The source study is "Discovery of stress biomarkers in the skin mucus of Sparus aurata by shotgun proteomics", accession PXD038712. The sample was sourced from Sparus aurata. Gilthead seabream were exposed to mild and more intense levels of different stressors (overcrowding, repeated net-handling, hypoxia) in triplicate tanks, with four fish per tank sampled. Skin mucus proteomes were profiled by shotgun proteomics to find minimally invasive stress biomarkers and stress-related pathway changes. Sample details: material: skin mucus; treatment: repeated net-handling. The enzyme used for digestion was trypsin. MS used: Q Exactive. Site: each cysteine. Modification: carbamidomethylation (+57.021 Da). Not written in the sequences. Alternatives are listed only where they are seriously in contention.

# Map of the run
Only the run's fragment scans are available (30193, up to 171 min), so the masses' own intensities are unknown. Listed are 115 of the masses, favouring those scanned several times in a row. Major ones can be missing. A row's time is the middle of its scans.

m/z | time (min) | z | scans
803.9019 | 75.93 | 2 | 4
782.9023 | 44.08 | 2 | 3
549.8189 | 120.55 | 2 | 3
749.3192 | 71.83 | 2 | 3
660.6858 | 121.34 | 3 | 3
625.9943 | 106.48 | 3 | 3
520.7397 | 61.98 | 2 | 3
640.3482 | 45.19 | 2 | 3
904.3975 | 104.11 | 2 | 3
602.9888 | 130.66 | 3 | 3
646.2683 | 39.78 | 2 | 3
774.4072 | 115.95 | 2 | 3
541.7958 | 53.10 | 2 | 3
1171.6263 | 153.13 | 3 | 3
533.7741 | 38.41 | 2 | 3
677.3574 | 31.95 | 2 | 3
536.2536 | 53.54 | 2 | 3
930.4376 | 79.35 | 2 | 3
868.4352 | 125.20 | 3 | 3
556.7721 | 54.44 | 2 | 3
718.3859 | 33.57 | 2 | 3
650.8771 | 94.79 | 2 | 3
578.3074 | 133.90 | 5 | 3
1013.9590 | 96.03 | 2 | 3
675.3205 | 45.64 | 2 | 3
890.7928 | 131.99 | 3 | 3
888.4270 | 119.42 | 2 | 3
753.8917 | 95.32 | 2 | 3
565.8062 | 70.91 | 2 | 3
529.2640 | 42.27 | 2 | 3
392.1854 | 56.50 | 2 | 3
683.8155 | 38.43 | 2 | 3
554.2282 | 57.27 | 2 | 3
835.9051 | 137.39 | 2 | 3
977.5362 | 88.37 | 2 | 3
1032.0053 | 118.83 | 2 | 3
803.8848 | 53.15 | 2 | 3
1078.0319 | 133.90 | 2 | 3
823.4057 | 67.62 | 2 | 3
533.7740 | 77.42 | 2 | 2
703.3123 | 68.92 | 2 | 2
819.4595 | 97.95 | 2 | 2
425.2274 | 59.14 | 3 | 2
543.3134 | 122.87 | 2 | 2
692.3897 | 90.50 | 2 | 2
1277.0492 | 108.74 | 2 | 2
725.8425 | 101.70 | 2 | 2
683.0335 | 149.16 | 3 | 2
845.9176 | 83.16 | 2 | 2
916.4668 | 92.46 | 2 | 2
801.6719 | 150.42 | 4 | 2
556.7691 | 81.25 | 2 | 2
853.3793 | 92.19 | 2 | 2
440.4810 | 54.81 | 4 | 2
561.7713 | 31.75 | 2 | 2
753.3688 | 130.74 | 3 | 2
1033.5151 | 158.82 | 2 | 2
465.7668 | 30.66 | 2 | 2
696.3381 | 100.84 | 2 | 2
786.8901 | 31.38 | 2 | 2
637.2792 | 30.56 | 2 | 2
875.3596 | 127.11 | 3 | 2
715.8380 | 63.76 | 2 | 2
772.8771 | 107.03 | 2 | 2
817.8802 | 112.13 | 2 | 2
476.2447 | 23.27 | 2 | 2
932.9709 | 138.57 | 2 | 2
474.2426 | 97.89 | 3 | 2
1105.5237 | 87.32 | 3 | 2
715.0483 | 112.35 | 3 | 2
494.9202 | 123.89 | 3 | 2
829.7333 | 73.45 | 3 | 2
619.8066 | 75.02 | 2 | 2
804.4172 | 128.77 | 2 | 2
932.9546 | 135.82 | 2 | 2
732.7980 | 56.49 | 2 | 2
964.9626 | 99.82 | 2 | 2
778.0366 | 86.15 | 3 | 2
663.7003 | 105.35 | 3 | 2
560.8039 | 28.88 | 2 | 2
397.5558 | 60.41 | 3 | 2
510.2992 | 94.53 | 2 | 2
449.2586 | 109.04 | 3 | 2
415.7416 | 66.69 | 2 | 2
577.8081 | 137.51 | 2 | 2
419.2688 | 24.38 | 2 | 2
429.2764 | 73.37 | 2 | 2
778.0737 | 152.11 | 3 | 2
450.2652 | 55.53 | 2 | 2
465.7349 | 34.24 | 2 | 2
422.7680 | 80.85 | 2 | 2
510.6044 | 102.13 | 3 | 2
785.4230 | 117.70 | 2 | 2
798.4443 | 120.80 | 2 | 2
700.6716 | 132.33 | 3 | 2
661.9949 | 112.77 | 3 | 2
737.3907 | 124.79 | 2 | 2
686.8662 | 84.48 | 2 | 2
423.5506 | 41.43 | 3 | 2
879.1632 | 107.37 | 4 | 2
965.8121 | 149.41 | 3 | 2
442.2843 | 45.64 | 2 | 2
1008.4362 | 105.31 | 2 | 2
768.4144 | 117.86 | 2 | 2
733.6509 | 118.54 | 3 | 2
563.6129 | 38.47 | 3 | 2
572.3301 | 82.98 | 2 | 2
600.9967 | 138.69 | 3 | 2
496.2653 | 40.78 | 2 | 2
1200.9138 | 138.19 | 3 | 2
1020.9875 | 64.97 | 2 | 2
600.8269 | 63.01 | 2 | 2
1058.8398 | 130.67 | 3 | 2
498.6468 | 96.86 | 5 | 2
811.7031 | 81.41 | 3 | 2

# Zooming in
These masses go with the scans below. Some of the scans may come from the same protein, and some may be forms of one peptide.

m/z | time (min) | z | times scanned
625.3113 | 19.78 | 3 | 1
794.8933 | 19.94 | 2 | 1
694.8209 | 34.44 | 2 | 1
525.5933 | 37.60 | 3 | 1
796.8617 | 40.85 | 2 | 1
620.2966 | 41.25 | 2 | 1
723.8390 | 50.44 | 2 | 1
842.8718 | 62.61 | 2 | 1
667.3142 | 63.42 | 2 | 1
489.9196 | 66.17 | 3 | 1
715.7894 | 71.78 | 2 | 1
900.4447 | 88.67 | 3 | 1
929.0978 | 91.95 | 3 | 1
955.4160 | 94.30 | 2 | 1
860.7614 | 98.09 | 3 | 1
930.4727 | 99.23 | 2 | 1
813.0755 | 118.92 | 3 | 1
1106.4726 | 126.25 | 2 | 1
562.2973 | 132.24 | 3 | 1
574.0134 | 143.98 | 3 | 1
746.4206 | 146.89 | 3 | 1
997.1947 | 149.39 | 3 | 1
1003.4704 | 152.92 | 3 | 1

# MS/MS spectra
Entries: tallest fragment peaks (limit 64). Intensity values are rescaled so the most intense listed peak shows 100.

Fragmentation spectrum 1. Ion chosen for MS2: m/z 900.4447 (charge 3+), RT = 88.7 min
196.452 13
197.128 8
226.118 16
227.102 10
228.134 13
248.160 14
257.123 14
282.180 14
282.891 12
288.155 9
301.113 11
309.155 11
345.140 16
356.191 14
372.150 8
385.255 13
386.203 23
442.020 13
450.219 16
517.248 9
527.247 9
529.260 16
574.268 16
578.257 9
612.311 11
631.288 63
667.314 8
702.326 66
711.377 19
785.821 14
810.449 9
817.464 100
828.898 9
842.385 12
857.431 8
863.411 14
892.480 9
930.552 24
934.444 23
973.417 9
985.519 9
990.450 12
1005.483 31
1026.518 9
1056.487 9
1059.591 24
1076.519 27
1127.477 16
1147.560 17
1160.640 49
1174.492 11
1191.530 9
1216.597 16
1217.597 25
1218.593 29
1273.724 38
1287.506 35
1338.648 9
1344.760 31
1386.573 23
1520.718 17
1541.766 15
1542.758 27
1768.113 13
Assignments:
mz,ion
248.16,y2
450.22,y4
863.41,y8
934.44,y9
1005.48,y10
1076.52,y11
1147.56,y12
1218.59,y13
228.13,b2
356.19,b3
612.31,b5
711.38,b6
810.45,b7
1026.52,b9
301.11,internal ADN
372.15,internal AADN
386.20,internal NAIS
527.25,internal PQTEA
Proposed sequence: VQQQQVVSEPQTEAAAAADNAISDTK
Estimated probability: 0.99

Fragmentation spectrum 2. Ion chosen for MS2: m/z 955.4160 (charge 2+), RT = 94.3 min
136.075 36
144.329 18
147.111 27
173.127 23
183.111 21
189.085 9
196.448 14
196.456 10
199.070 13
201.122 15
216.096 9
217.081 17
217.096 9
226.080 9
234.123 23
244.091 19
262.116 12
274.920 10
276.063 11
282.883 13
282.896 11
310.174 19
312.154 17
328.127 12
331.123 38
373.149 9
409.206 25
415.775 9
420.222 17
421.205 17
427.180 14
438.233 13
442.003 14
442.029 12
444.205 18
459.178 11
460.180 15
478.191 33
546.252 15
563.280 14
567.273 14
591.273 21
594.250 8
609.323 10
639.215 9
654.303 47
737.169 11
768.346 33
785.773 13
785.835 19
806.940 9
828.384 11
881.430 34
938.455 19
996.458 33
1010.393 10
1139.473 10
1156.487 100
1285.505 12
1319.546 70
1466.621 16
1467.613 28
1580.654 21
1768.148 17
Assignments:
mz,ion
147.11,y1
310.17,y2
438.23,y3
567.27,y4
654.30,y5
768.35,y6
881.43,y7
996.46,y8
1156.49,y9
1319.55,y10
1466.62,y11
1580.65,y12
201.12,b2
444.21,b4
591.27,b5
420.22,y3-H2O
421.21,y3-NH3
183.11,b2-H2O
312.15,b3-H2O
427.18,b4-NH3
173.13,a2
563.28,a5
189.09,internal SE-CO
199.07,internal SE-H2O
216.10,internal EN-CO
217.08,internal SE
226.08,internal EN-H2O
234.12,internal NF-CO
244.09,internal EN
262.12,internal NF
276.06,internal CD
331.12,internal SEN
459.18,internal NSEQ
478.19,internal SENF
136.08,imm. Y
Proposed sequence: ISENFYCDLNSEQYK
Estimated probability: 0.99

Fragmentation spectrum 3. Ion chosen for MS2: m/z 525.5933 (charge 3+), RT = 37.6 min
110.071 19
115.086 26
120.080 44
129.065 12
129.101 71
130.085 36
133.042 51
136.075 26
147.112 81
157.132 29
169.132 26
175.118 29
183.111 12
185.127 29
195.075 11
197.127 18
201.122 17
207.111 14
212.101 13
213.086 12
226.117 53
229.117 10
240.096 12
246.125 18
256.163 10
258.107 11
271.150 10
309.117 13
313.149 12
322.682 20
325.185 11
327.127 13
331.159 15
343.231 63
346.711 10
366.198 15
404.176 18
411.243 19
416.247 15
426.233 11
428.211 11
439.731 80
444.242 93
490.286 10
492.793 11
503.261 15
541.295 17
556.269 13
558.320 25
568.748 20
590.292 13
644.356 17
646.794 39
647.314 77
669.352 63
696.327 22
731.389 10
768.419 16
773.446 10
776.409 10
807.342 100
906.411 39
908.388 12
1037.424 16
Assignments:
mz,ion
147.11,y1
343.23,y3
503.26,y4
590.29,y5
647.31,y6
807.34,y7
404.18,y7^2+
906.41,y8
331.16,b3
444.24,b4
541.30,b5
271.15,b5^2+
669.35,b6
768.42,b7
129.10,y1-H2O
130.09,y1-NH3
313.15,b3-H2O
426.23,b4-H2O
416.25,a4
169.13,internal PV-CO
197.13,internal PV
201.12,internal DI-CO
226.12,internal PQ
229.12,internal DI
325.19,internal PQV
133.04,imm. C(cam)
Proposed sequence: KSDIPQVCGSCPVK
Estimated probability: 0.99

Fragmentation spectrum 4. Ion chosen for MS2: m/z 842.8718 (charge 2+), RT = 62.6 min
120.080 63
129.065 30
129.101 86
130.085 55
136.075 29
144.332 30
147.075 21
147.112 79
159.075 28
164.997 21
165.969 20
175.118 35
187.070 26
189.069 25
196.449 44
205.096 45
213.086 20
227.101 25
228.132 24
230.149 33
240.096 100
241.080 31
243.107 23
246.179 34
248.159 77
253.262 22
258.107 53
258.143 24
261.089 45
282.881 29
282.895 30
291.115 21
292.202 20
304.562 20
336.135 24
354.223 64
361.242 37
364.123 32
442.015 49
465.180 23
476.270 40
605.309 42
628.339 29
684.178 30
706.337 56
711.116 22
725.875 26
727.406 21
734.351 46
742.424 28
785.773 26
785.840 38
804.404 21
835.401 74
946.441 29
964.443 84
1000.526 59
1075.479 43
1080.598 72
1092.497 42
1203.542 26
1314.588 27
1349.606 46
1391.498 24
Assignments:
mz,ion
147.11,y1
248.16,y2
361.24,y3
476.27,y4
605.31,y5
734.35,y6
835.40,y7
964.44,y8
1092.50,y9
1349.61,y11
205.10,b2
336.14,b3
465.18,b4
129.10,y1-H2O
130.09,y1-NH3
230.15,y2-H2O
946.44,y8-H2O
1075.48,y9-NH3
1203.54,y10-NH3
120.08,imm. F
Proposed sequence: FGMEQQETEEDITK
Estimated probability: 0.99

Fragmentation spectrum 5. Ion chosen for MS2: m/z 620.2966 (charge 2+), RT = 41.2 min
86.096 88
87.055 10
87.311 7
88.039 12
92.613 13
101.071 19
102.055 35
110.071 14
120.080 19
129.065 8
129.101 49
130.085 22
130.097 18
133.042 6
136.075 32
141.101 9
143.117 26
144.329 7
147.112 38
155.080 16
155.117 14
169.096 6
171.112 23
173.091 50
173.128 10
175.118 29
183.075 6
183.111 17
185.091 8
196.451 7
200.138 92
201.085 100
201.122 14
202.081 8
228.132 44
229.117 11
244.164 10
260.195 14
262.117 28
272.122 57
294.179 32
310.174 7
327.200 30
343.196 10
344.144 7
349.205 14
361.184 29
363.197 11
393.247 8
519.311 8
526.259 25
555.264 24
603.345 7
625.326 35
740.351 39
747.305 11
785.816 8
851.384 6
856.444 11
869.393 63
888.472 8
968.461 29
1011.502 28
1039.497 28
Assignments:
mz,ion
175.12,y1
363.20,y3
526.26,y4
625.33,y5
740.35,y6
869.39,y7
968.46,y8
1039.50,y9
201.09,b2
272.12,b3
851.38,y7-H2O
183.08,b2-H2O
173.09,a2
344.14,internal VED
88.04,imm. D
102.06,imm. E
136.08,imm. Y
Proposed sequence: AEAVEDVYTSR
Estimated probability: 0.99

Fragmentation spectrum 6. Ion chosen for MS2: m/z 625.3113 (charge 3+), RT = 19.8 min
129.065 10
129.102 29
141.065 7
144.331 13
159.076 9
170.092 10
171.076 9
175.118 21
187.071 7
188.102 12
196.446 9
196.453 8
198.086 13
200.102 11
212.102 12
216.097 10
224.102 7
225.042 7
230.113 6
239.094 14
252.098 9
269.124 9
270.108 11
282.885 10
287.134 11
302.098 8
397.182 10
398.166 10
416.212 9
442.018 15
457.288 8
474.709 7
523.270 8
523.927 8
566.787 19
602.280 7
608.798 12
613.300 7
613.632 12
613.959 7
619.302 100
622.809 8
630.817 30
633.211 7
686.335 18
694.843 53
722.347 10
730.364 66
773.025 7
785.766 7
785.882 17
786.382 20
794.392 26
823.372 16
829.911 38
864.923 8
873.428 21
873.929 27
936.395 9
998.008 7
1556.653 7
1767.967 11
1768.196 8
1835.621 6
Assignments:
mz,ion
175.12,y1
523.27,y8^2+
566.79,y9^2+
630.82,y10^2+
694.84,y11^2+
730.36,y12^2+
794.39,y13^2+
829.91,y14^2+
873.43,y15^2+
216.10,b2
287.13,b3
785.88,b14^2+
686.34,y11-NH3^2+
198.09,b2-H2O
269.12,b3-H2O
270.11,b3-NH3
397.18,b4-H2O
398.17,b4-NH3
188.10,a2
619.30,precursor-H2O^3+
141.07,internal SA-H2O
159.08,internal SA
200.10,internal AQ
416.21,internal QSSL
786.38,b14^2+ M+1
873.93,y15^2+ M+1
Proposed sequence: QSAQAQQSSLQQERER
Estimated probability: 0.99

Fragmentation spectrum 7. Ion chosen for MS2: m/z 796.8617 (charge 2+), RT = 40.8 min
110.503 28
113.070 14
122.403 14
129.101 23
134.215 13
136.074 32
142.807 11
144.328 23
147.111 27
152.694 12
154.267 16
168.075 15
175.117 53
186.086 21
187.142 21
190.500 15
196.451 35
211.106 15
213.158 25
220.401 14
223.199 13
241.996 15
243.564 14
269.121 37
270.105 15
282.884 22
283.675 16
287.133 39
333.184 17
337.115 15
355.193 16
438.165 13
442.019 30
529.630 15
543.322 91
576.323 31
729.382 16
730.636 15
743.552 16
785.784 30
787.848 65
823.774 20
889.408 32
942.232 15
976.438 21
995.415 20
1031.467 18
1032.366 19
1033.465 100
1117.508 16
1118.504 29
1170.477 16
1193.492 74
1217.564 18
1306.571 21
Assignments:
mz,ion
175.12,y1
333.18,y3
543.32,y5
729.38,y7
889.41,y8
976.44,y9
1033.47,y10
1193.49,y11
1306.57,y12
186.09,b2
287.13,b3
168.08,b2-H2O
269.12,b3-H2O
270.11,b3-NH3
787.85,precursor-H2O^2+
Proposed sequence: QGTLCGSCGEPITGR
Estimated probability: 0.99

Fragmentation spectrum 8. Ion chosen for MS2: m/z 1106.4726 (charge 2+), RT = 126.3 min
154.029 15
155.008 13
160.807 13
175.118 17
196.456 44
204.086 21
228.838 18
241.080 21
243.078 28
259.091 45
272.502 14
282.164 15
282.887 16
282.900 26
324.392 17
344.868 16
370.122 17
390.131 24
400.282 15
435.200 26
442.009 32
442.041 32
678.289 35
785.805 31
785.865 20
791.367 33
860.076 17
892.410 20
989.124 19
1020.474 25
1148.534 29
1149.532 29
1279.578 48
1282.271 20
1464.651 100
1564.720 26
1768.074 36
Assignments:
mz,ion
175.12,y1
435.20,y3
678.29,y5
791.37,y6
892.41,y7
1020.47,y8
1148.53,y9
1279.58,y10
1464.65,y12
390.13,b3
243.08,b2-H2O
1149.53,y9 M+1
Proposed sequence: EMEEEVGQMQQTIQDMER via the M+1 peak
Estimated probability: 0.99

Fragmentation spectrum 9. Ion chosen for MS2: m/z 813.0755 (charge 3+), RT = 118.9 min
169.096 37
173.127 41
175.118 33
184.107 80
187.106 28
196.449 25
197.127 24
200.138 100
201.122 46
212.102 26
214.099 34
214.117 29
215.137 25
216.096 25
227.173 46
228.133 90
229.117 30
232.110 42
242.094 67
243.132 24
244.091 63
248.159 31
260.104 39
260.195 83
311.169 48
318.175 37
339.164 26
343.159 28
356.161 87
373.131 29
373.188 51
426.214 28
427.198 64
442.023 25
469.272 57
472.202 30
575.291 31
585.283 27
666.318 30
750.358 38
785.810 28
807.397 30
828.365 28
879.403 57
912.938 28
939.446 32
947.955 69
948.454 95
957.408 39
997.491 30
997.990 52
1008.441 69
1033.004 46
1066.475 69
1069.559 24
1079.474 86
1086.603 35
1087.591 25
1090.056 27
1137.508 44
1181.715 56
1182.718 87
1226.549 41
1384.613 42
Assignments:
mz,ion
260.20,y2
1086.60,y9
947.96,y16^2+
997.49,y17^2+
1033.00,y18^2+
260.10,b2
373.19,b3
939.45,y16-NH3^2+
242.09,b2-H2O
356.16,b3-NH3
426.21,b4-H2O
427.20,b4-NH3
232.11,a2
807.40,precursor-NH3^3+
948.45,y16^2+ M+1
997.99,y17^2+ M+1
Proposed sequence: QMIAVADENQNHNLELDEILK
Estimated probability: 0.90
Likely interfering peptide: VNEELENEVSAFAEENDSSVTK (3+, m/z 814.04): b2 214.12, y2 248.16, b3 343.16, b4 472.20, b5 585.28, y7 750.36, b7 828.37, y8 879.40, b8 957.41, y9 1008.44, y10 1079.47, y11 1226.55, y13 1384.61

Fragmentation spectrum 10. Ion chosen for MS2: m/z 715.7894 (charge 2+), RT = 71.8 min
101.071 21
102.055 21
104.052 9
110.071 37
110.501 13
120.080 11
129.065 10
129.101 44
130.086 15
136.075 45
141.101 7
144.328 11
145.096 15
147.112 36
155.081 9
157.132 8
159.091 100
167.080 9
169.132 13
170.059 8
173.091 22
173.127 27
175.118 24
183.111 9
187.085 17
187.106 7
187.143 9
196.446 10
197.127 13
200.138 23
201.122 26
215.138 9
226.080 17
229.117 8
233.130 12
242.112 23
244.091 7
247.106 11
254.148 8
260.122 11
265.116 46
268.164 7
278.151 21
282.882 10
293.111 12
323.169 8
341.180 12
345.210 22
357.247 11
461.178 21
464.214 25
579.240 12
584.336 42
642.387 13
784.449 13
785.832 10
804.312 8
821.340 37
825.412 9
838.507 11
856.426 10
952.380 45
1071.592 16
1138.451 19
Assignments:
mz,ion
147.11,y1
278.15,y2
464.21,y4
579.24,y5
821.34,y7
952.38,y8
1138.45,y9
293.11,b2
129.10,y1-H2O
130.09,y1-NH3
804.31,y7-NH3
461.18,b3-H2O
102.06,a1
265.12,a2
244.09,internal QD
101.07,imm. Q
104.05,imm. M
136.08,imm. Y
159.09,imm. W
Proposed sequence: EYWMNQDGEMK
Estimated probability: 0.99

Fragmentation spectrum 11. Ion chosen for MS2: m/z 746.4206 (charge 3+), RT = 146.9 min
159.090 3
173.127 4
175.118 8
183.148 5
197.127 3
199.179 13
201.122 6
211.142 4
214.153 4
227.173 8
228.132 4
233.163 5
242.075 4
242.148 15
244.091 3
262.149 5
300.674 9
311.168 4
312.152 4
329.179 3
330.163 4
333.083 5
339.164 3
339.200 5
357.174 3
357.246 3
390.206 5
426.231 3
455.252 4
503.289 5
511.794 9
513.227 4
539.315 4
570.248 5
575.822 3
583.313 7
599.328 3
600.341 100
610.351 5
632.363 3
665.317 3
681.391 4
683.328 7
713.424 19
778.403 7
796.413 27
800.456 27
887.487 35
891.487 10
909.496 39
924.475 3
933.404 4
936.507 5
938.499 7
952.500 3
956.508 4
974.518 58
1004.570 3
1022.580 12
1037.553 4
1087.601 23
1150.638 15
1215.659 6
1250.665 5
Assignments: no assignments
Proposed sequence: no peptide assigned

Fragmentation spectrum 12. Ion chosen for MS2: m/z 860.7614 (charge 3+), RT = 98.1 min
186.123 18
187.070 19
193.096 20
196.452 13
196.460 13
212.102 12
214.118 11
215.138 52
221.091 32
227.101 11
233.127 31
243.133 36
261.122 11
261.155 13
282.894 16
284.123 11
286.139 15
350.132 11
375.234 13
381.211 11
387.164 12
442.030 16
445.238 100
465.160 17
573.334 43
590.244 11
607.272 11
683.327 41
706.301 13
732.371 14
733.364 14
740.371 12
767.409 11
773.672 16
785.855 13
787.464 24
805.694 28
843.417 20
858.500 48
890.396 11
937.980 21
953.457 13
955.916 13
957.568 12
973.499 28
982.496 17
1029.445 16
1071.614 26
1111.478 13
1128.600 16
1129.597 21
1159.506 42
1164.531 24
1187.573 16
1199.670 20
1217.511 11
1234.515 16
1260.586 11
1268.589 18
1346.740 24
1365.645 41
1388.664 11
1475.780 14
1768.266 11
Assignments:
mz,ion
261.16,y2
445.24,y4
573.33,y5
787.46,y7
858.50,y8
957.57,y9
1071.61,y10
1199.67,y11
1346.74,y12
1475.78,y13
937.98,y17^2+
973.50,y18^2+
221.09,b2
350.13,b3
465.16,b4
706.30,b7
1234.52,b12
214.12,y4-H2O^2+
193.10,a2
286.14,internal DGL
Proposed sequence: YGEDGLAGENVEFQNVATLKPSNK
Estimated probability: 0.99

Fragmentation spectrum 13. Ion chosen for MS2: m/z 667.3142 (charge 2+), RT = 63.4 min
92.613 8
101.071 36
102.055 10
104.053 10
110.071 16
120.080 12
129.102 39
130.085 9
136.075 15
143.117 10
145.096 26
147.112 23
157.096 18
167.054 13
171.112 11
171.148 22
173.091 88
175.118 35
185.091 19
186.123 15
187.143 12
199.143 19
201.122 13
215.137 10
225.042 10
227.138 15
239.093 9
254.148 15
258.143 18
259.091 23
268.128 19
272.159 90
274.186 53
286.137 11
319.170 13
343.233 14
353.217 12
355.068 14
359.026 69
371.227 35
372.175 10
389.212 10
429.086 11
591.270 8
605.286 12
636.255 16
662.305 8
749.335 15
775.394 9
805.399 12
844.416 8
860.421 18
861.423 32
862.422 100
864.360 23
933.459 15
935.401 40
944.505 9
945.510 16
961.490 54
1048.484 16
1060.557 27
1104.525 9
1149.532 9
Assignments:
mz,ion
175.12,y1
319.17,y3
636.26,y6
749.34,y7
864.36,y8
935.40,y9
1048.48,y10
1149.53,y11
185.09,b2
286.14,b3
268.13,b3-H2O
157.10,a2
258.14,a3
Proposed sequence: SPTLADLSDDSGR
Estimated probability: 0.99

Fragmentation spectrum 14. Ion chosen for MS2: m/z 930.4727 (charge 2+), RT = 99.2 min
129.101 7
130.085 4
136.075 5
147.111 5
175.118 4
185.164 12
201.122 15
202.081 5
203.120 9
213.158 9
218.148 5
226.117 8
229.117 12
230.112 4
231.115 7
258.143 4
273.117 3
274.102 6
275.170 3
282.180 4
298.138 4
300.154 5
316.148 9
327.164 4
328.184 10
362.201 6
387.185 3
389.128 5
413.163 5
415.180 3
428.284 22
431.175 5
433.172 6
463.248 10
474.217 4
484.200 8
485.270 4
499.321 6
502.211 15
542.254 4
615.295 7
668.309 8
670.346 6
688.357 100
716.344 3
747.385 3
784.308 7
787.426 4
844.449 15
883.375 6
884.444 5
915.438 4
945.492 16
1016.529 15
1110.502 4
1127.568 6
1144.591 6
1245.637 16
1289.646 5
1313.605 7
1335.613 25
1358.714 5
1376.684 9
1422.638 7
Assignments:
mz,ion
147.11,y1
275.17,y2
362.20,y3
463.25,y4
688.36,y6
787.43,y7
844.45,y8
945.49,y9
1016.53,y10
1144.59,y11
1245.64,y12
1358.71,y13
229.12,b2
316.15,b3
431.18,b4
502.21,b5
615.30,b6
716.34,b7
915.44,b9
129.10,y1-H2O
130.09,y1-NH3
258.14,y2-NH3
670.35,y6-H2O
1127.57,y11-NH3
298.14,b3-H2O
413.16,b4-H2O
484.20,b5-H2O
201.12,a2
474.22,a5
226.12,internal PQ
230.11,internal TQ
274.10,internal SDA
300.15,internal DAL
327.16,internal PQT
387.19,internal LSDA
542.25,internal PQTSQ
Proposed sequence: DLSDALTQATGVPQTSQK
Estimated probability: 0.99

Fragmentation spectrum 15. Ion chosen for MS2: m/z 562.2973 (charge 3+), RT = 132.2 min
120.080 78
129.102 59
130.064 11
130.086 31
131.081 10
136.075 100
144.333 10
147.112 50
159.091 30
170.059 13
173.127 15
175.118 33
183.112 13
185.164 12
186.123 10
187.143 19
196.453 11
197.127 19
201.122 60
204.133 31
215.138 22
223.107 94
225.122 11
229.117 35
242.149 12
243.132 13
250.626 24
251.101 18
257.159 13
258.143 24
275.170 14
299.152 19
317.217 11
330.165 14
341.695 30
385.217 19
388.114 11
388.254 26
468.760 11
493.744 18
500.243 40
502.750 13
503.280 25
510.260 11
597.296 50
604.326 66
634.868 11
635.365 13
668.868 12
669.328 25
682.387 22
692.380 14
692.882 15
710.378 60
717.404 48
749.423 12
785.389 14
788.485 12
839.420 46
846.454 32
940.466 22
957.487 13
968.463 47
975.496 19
Assignments:
mz,ion
147.11,y1
275.17,y2
388.25,y3
503.28,y4
604.33,y5
717.40,y6
846.45,y7
975.50,y8
229.12,b2
385.22,b3
500.24,b4
250.63,b4^2+
597.30,b5
299.15,b5^2+
710.38,b6
839.42,b7
968.46,b8
129.10,y1-H2O
130.09,y1-NH3
257.16,y2-H2O
258.14,y2-NH3
957.49,y8-H2O
201.12,a2
682.39,a6
940.47,a8
187.14,internal LT-CO
197.13,internal LT-H2O
215.14,internal LT
225.12,internal LE-H2O
242.15,internal LQ
243.13,internal LE
330.17,internal LTD
Proposed sequence: DLRDPLEELTDLQK
Estimated probability: 0.99

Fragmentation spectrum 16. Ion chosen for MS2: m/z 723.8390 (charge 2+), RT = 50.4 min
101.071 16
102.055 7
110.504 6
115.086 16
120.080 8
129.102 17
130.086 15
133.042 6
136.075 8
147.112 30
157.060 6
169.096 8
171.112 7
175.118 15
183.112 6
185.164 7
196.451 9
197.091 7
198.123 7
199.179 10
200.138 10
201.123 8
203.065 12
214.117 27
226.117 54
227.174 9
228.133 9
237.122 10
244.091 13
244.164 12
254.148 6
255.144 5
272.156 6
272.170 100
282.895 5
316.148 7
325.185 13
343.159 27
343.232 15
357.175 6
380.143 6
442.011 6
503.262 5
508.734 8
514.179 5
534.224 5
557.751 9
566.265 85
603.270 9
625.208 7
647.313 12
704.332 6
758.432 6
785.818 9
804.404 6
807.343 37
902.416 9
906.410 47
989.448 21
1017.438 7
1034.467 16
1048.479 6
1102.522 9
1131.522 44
Relative to scan 3, this peptide measures about 128.09 Da lighter. The peaks in common include that scan's y1, y3, y4, y6, y7 and y8. Shifted by that mass: scan 3's b3 to 203.07 (b2 here), b4 to 316.15 (b3 here).
Assignments:
mz,ion
147.11,y1
343.23,y3
503.26,y4
647.31,y6
807.34,y7
906.41,y8
1034.47,y9
1131.52,y10
566.27,y10^2+
203.07,b2
316.15,b3
129.10,y1-H2O
130.09,y1-NH3
1017.44,y9-NH3
508.73,y9-H2O^2+
557.75,y10-NH3^2+
325.19,internal PQV
101.07,imm. Q
133.04,imm. C(cam)
Proposed sequence: SDIPQVCGSCPVK
Estimated probability: 0.99
Likely interfering peptide: VNEISAEVDTDPR (2+, m/z 722.85): y1 175.12, b2 214.12, y2 272.17, b3 343.16, y5 603.27, y8 902.42, y9 989.45

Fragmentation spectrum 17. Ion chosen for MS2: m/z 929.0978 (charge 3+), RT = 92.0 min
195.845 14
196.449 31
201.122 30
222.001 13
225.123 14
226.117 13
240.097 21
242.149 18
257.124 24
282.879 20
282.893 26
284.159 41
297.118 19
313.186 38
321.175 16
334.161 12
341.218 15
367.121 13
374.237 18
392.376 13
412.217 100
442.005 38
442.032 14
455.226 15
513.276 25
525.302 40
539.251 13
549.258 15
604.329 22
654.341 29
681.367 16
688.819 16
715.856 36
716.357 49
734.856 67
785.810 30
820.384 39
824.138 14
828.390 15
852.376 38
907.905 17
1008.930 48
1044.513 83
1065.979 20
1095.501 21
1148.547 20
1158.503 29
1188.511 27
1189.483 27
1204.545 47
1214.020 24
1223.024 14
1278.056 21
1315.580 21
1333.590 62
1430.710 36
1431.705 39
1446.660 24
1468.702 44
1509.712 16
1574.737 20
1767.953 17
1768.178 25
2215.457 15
Assignments:
mz,ion
321.18,y3
1095.50,y9
1468.70,y12
734.86,y12^2+
907.91,y15^2+
1008.93,y17^2+
1158.50,y20^2+
341.22,b3
539.25,y9-H2O^2+
1214.02,y21-NH3^2+
1278.06,y22-NH3^2+
Proposed sequence: VLQQGEISDCADPYITLRECDSSK via the M+1 peak
Estimated probability: 0.65
Other candidates: VLQQ[Deamidated]GEISDCADPYITLRECDSSK - 0.20
Either deamidation, or the instrument picked a heavier isotope.

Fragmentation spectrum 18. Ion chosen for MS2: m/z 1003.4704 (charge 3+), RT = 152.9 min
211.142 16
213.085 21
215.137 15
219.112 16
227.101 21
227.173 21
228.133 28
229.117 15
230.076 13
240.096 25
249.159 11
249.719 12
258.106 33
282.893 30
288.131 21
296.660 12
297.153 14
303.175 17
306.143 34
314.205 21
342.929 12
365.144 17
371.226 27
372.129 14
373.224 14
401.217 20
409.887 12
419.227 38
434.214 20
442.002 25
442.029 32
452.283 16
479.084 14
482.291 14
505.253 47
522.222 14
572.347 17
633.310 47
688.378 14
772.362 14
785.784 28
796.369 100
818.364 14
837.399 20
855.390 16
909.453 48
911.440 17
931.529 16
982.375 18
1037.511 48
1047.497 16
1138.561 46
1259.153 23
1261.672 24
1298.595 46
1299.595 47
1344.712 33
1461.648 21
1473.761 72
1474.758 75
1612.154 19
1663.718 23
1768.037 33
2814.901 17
Assignments:
mz,ion
303.18,y2
434.21,y3
505.25,y4
633.31,y5
796.37,y6
909.45,y7
1037.51,y8
1138.56,y9
1298.60,y10
1461.65,y11
314.21,b3
371.23,b4
452.28,b5-H2O
365.14,internal SNY
1299.60,y10 M+1
Proposed sequence: SLLGVFEEDTAAISNYCTQLYQAMQR
Estimated probability: 0.90

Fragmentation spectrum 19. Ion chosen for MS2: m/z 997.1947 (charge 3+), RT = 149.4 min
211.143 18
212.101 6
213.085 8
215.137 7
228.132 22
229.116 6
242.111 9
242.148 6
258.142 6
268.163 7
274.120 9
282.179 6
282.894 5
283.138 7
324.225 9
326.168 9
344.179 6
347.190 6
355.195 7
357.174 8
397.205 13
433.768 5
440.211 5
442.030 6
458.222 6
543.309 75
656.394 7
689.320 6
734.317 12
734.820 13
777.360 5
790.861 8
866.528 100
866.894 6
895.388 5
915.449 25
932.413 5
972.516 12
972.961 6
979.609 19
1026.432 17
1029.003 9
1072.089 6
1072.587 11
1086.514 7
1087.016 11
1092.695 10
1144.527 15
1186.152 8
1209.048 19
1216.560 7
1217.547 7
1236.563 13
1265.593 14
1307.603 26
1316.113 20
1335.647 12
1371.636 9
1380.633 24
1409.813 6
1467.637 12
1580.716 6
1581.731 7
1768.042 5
Assignments:
mz,ion
347.19,y3
543.31,y5
656.39,y6
866.53,y8
433.77,y8^2+
979.61,y9
1092.70,y10
1409.81,y13
229.12,b2
895.39,b8
1026.43,b9
1236.56,b11
1307.60,b12
1467.64,b13
734.32,b13^2+
1580.72,b14
790.86,b14^2+
258.14,y2-H2O
211.14,internal PL
268.16,internal PVA
274.12,internal CL
282.18,internal PLA
324.23,internal LIP
326.17,internal TEL-H2O
344.18,internal TEL
397.21,internal PVAE
734.82,b13^2+ M+1
1581.73,b14 M+1
Proposed sequence: LDMSPVHDMPLACLSTELIPLIPVAEK
Estimated probability: 0.90

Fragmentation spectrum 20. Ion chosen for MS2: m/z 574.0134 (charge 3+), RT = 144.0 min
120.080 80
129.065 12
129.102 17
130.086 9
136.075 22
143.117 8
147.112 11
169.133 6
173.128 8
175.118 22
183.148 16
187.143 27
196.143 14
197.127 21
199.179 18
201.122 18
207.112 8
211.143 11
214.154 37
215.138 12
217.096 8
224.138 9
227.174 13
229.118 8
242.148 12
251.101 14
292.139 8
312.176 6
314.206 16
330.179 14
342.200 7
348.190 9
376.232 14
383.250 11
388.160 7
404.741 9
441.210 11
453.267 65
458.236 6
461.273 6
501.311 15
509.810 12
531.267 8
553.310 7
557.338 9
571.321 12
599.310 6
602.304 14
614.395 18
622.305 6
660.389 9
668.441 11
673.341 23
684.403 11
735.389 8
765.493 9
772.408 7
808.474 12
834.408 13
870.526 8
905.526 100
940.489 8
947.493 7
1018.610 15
Assignments:
mz,ion
175.12,y1
501.31,y4
614.40,y5
376.23,y6^2+
808.47,y7
404.74,y7^2+
905.53,y8
453.27,y8^2+
1018.61,y9
509.81,y9^2+
242.15,b2
224.14,b2-H2O
458.24,b4-H2O
571.32,b5-H2O
684.40,b6-H2O
214.15,a2
173.13,internal SL-CO
183.15,internal IP-CO
199.18,internal LI-CO
201.12,internal SL
211.14,internal IP
227.17,internal LI
292.14,internal PGH
314.21,internal SLI
330.18,internal IFS-H2O
348.19,internal IFS
461.27,internal IFSL
120.08,imm. F
Proposed sequence: QIFSLIIPGHINVIR
Estimated probability: 0.99

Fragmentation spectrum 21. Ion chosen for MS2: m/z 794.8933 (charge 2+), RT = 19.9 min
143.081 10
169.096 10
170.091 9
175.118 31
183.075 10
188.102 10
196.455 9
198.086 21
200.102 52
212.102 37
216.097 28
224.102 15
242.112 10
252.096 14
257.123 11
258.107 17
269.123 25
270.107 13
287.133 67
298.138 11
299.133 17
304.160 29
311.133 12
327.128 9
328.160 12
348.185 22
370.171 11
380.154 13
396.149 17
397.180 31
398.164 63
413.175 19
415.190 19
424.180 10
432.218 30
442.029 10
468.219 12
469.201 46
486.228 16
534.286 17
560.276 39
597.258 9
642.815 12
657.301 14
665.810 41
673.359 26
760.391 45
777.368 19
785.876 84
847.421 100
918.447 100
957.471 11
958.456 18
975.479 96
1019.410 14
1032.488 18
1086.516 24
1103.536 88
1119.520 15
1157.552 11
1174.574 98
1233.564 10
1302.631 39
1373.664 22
Against scan 6, this peptide measures about 285.14 Da lighter. The peaks in common include that scan's b2, b3 and y1.
Assignments:
mz,ion
175.12,y1
304.16,y2
432.22,y3
560.28,y4
673.36,y5
760.39,y6
847.42,y7
975.48,y8
1103.54,y9
1174.57,y10
1302.63,y11
1373.66,y12
216.10,b2
287.13,b3
415.19,b4
486.23,b5
1157.55,b11
957.47,y8-H2O
958.46,y8-NH3
1086.52,y9-NH3
642.82,y11-H2O^2+
198.09,b2-H2O
269.12,b3-H2O
270.11,b3-NH3
397.18,b4-H2O
398.16,b4-NH3
468.22,b5-H2O
469.20,b5-NH3
597.26,b6-NH3
188.10,a2
785.88,precursor-H2O^2+
200.10,internal AQ
257.12,internal QQ
328.16,internal QAQ
Proposed sequence: QSAQAQQSSLQQER
Estimated probability: 0.90
Likely interfering peptide: AADPNSNPSAESVNSK (2+, m/z 794.37): b2 143.08, b3 258.11, y3 348.19, y5 534.29, y9 918.45, y10 1032.49, y11 1119.52, y12 1233.56

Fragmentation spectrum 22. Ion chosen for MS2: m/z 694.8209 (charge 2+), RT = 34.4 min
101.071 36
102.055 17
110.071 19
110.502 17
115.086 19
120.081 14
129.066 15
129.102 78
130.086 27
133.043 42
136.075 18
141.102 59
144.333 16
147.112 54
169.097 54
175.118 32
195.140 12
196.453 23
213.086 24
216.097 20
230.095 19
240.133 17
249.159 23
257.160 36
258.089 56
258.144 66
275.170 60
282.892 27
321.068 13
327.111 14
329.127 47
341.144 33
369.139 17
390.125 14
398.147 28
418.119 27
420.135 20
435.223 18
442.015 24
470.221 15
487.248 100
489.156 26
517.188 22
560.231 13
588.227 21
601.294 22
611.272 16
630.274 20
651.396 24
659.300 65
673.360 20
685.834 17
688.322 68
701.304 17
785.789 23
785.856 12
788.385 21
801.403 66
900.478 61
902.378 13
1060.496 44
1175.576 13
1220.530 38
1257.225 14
Assignments:
mz,ion
147.11,y1
275.17,y2
487.25,y4
601.29,y5
688.32,y6
801.40,y7
900.48,y8
1060.50,y9
1220.53,y10
659.30,y11^2+
169.10,b2
329.13,b3
489.16,b4
588.23,b5
701.30,b6
902.38,b8
129.10,y1-H2O
130.09,y1-NH3
257.16,y2-H2O
258.14,y2-NH3
470.22,y4-NH3
141.10,a2
560.23,a5
213.09,internal PD
230.10,internal PC-CO
258.09,internal PC
321.07,internal CC
341.14,internal PDQ
418.12,internal PCC
420.14,internal CCV
517.19,internal PCCV
630.27,internal PCCVL
101.07,imm. Q
133.04,imm. C(cam)
Proposed sequence: APCCVLSNPDQK
Estimated probability: 0.99

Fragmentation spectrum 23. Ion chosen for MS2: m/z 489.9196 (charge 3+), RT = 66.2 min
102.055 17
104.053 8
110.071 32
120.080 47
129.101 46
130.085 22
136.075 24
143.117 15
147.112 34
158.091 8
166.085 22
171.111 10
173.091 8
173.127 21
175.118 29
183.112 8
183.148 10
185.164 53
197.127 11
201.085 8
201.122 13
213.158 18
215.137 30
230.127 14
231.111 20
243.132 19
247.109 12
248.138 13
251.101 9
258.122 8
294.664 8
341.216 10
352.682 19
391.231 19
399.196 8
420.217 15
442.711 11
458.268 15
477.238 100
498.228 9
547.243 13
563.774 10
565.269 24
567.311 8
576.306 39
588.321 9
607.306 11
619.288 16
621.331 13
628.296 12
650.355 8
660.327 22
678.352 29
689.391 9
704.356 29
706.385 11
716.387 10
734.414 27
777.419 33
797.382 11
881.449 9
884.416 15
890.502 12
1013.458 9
Assignments:
mz,ion
175.12,y1
547.24,y4
660.33,y5
797.38,y6
399.20,y6^2+
884.42,y7
442.71,y7^2+
1013.46,y8
563.77,y9^2+
628.30,y10^2+
213.16,b2
158.09,y1-NH3
498.23,y8-H2O^2+
619.29,y10-H2O^2+
185.16,a2
102.06,imm. E
110.07,imm. H
Proposed sequence: VLELESHLENER
Estimated probability: 0.99

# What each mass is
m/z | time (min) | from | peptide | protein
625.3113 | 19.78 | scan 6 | QSAQAQQSSLQQERER | HIP1R
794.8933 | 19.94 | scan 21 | QSAQAQQSSLQQER | HIP1R
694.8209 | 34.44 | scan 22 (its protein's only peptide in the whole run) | APCCVLSNPDQK | NFIX (rests on one peptide)
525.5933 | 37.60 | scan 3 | KSDIPQVCGSCPVK | Si:ch211-210b2.2 (A0A671THX7)
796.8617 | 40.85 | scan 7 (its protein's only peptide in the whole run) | QGTLCGSCGEPITGR | lpxn (rests on one peptide)
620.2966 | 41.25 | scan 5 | AEAVEDVYTSR | APPL1
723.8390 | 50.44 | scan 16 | SDIPQVCGSCPVK | Si:ch211-210b2.2 (A0A671THX7)
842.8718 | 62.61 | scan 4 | FGMEQQETEEDITK | POLR2A
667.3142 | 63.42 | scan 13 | SPTLADLSDDSGR | DOCK8
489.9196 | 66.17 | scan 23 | VLELESHLENER | HIP1R
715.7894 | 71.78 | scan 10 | EYWMNQDGEMK | sub1
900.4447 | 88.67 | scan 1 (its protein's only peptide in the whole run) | VQQQQVVSEPQTEAAAAADNAISDTK | EPB41L2 (rests on one peptide)
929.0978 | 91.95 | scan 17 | VLQQGEISDCADPYITLRECDSSK via the M+1 peak (uncertain) | DOCK8
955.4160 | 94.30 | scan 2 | ISENFYCDLNSEQYK | DOCK8
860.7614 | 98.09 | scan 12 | YGEDGLAGENVEFQNVATLKPSNK | POLR2A
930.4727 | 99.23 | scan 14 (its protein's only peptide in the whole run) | DLSDALTQATGVPQTSQK | BAG1 (rests on one peptide)
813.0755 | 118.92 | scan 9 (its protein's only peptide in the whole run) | QMIAVADENQNHNLELDEILK | SDF4 (rests on one peptide)
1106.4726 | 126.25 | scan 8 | EMEEEVGQMQQTIQDMER via the M+1 peak | APPL1
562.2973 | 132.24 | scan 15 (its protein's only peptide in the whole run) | DLRDPLEELTDLQK | ICA1L (rests on one peptide)
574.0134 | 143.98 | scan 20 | QIFSLIIPGHINVIR | POLR2A
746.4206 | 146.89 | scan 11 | unknown | -
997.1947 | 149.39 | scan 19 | LDMSPVHDMPLACLSTELIPLIPVAEK | DOCK8
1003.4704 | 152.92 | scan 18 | SLLGVFEEDTAAISNYCTQLYQAMQR | APPL1

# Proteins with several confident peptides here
- Scans 2, 13, 17 and 19: 4 peptides of Dedicator of cytokinesis 8 (DOCK8, A0A671TUV6). These scans cover residues 144-156, 263-277, 316-339 and 470-496 of its 2040 residues.
- Scans 3 and 16: 2 peptides of Si:ch211-210b2.2 (LOC115569421, A0A671THX7). These scans cover residues 482-495 of its 918 residues.
- Scans 4, 12 and 20: 3 peptides of DNA-directed RNA polymerase subunit (POLR2A, A0A671VS92). These scans cover residues 162-175, 588-602 and 889-912 of its 1966 residues.
- Scans 5, 8 and 18: 3 peptides of DCC-interacting protein 13-alpha (APPL1, A0A671X9V0). These scans cover residues 21-46, 161-171 and 239-256 of its 708 residues.
- Scans 6, 21 and 23: 3 peptides of Huntingtin-interacting protein 1-related protein (HIP1R, A0A671UVC0). These scans cover residues 586-601 and 989-1000 of its 1069 residues.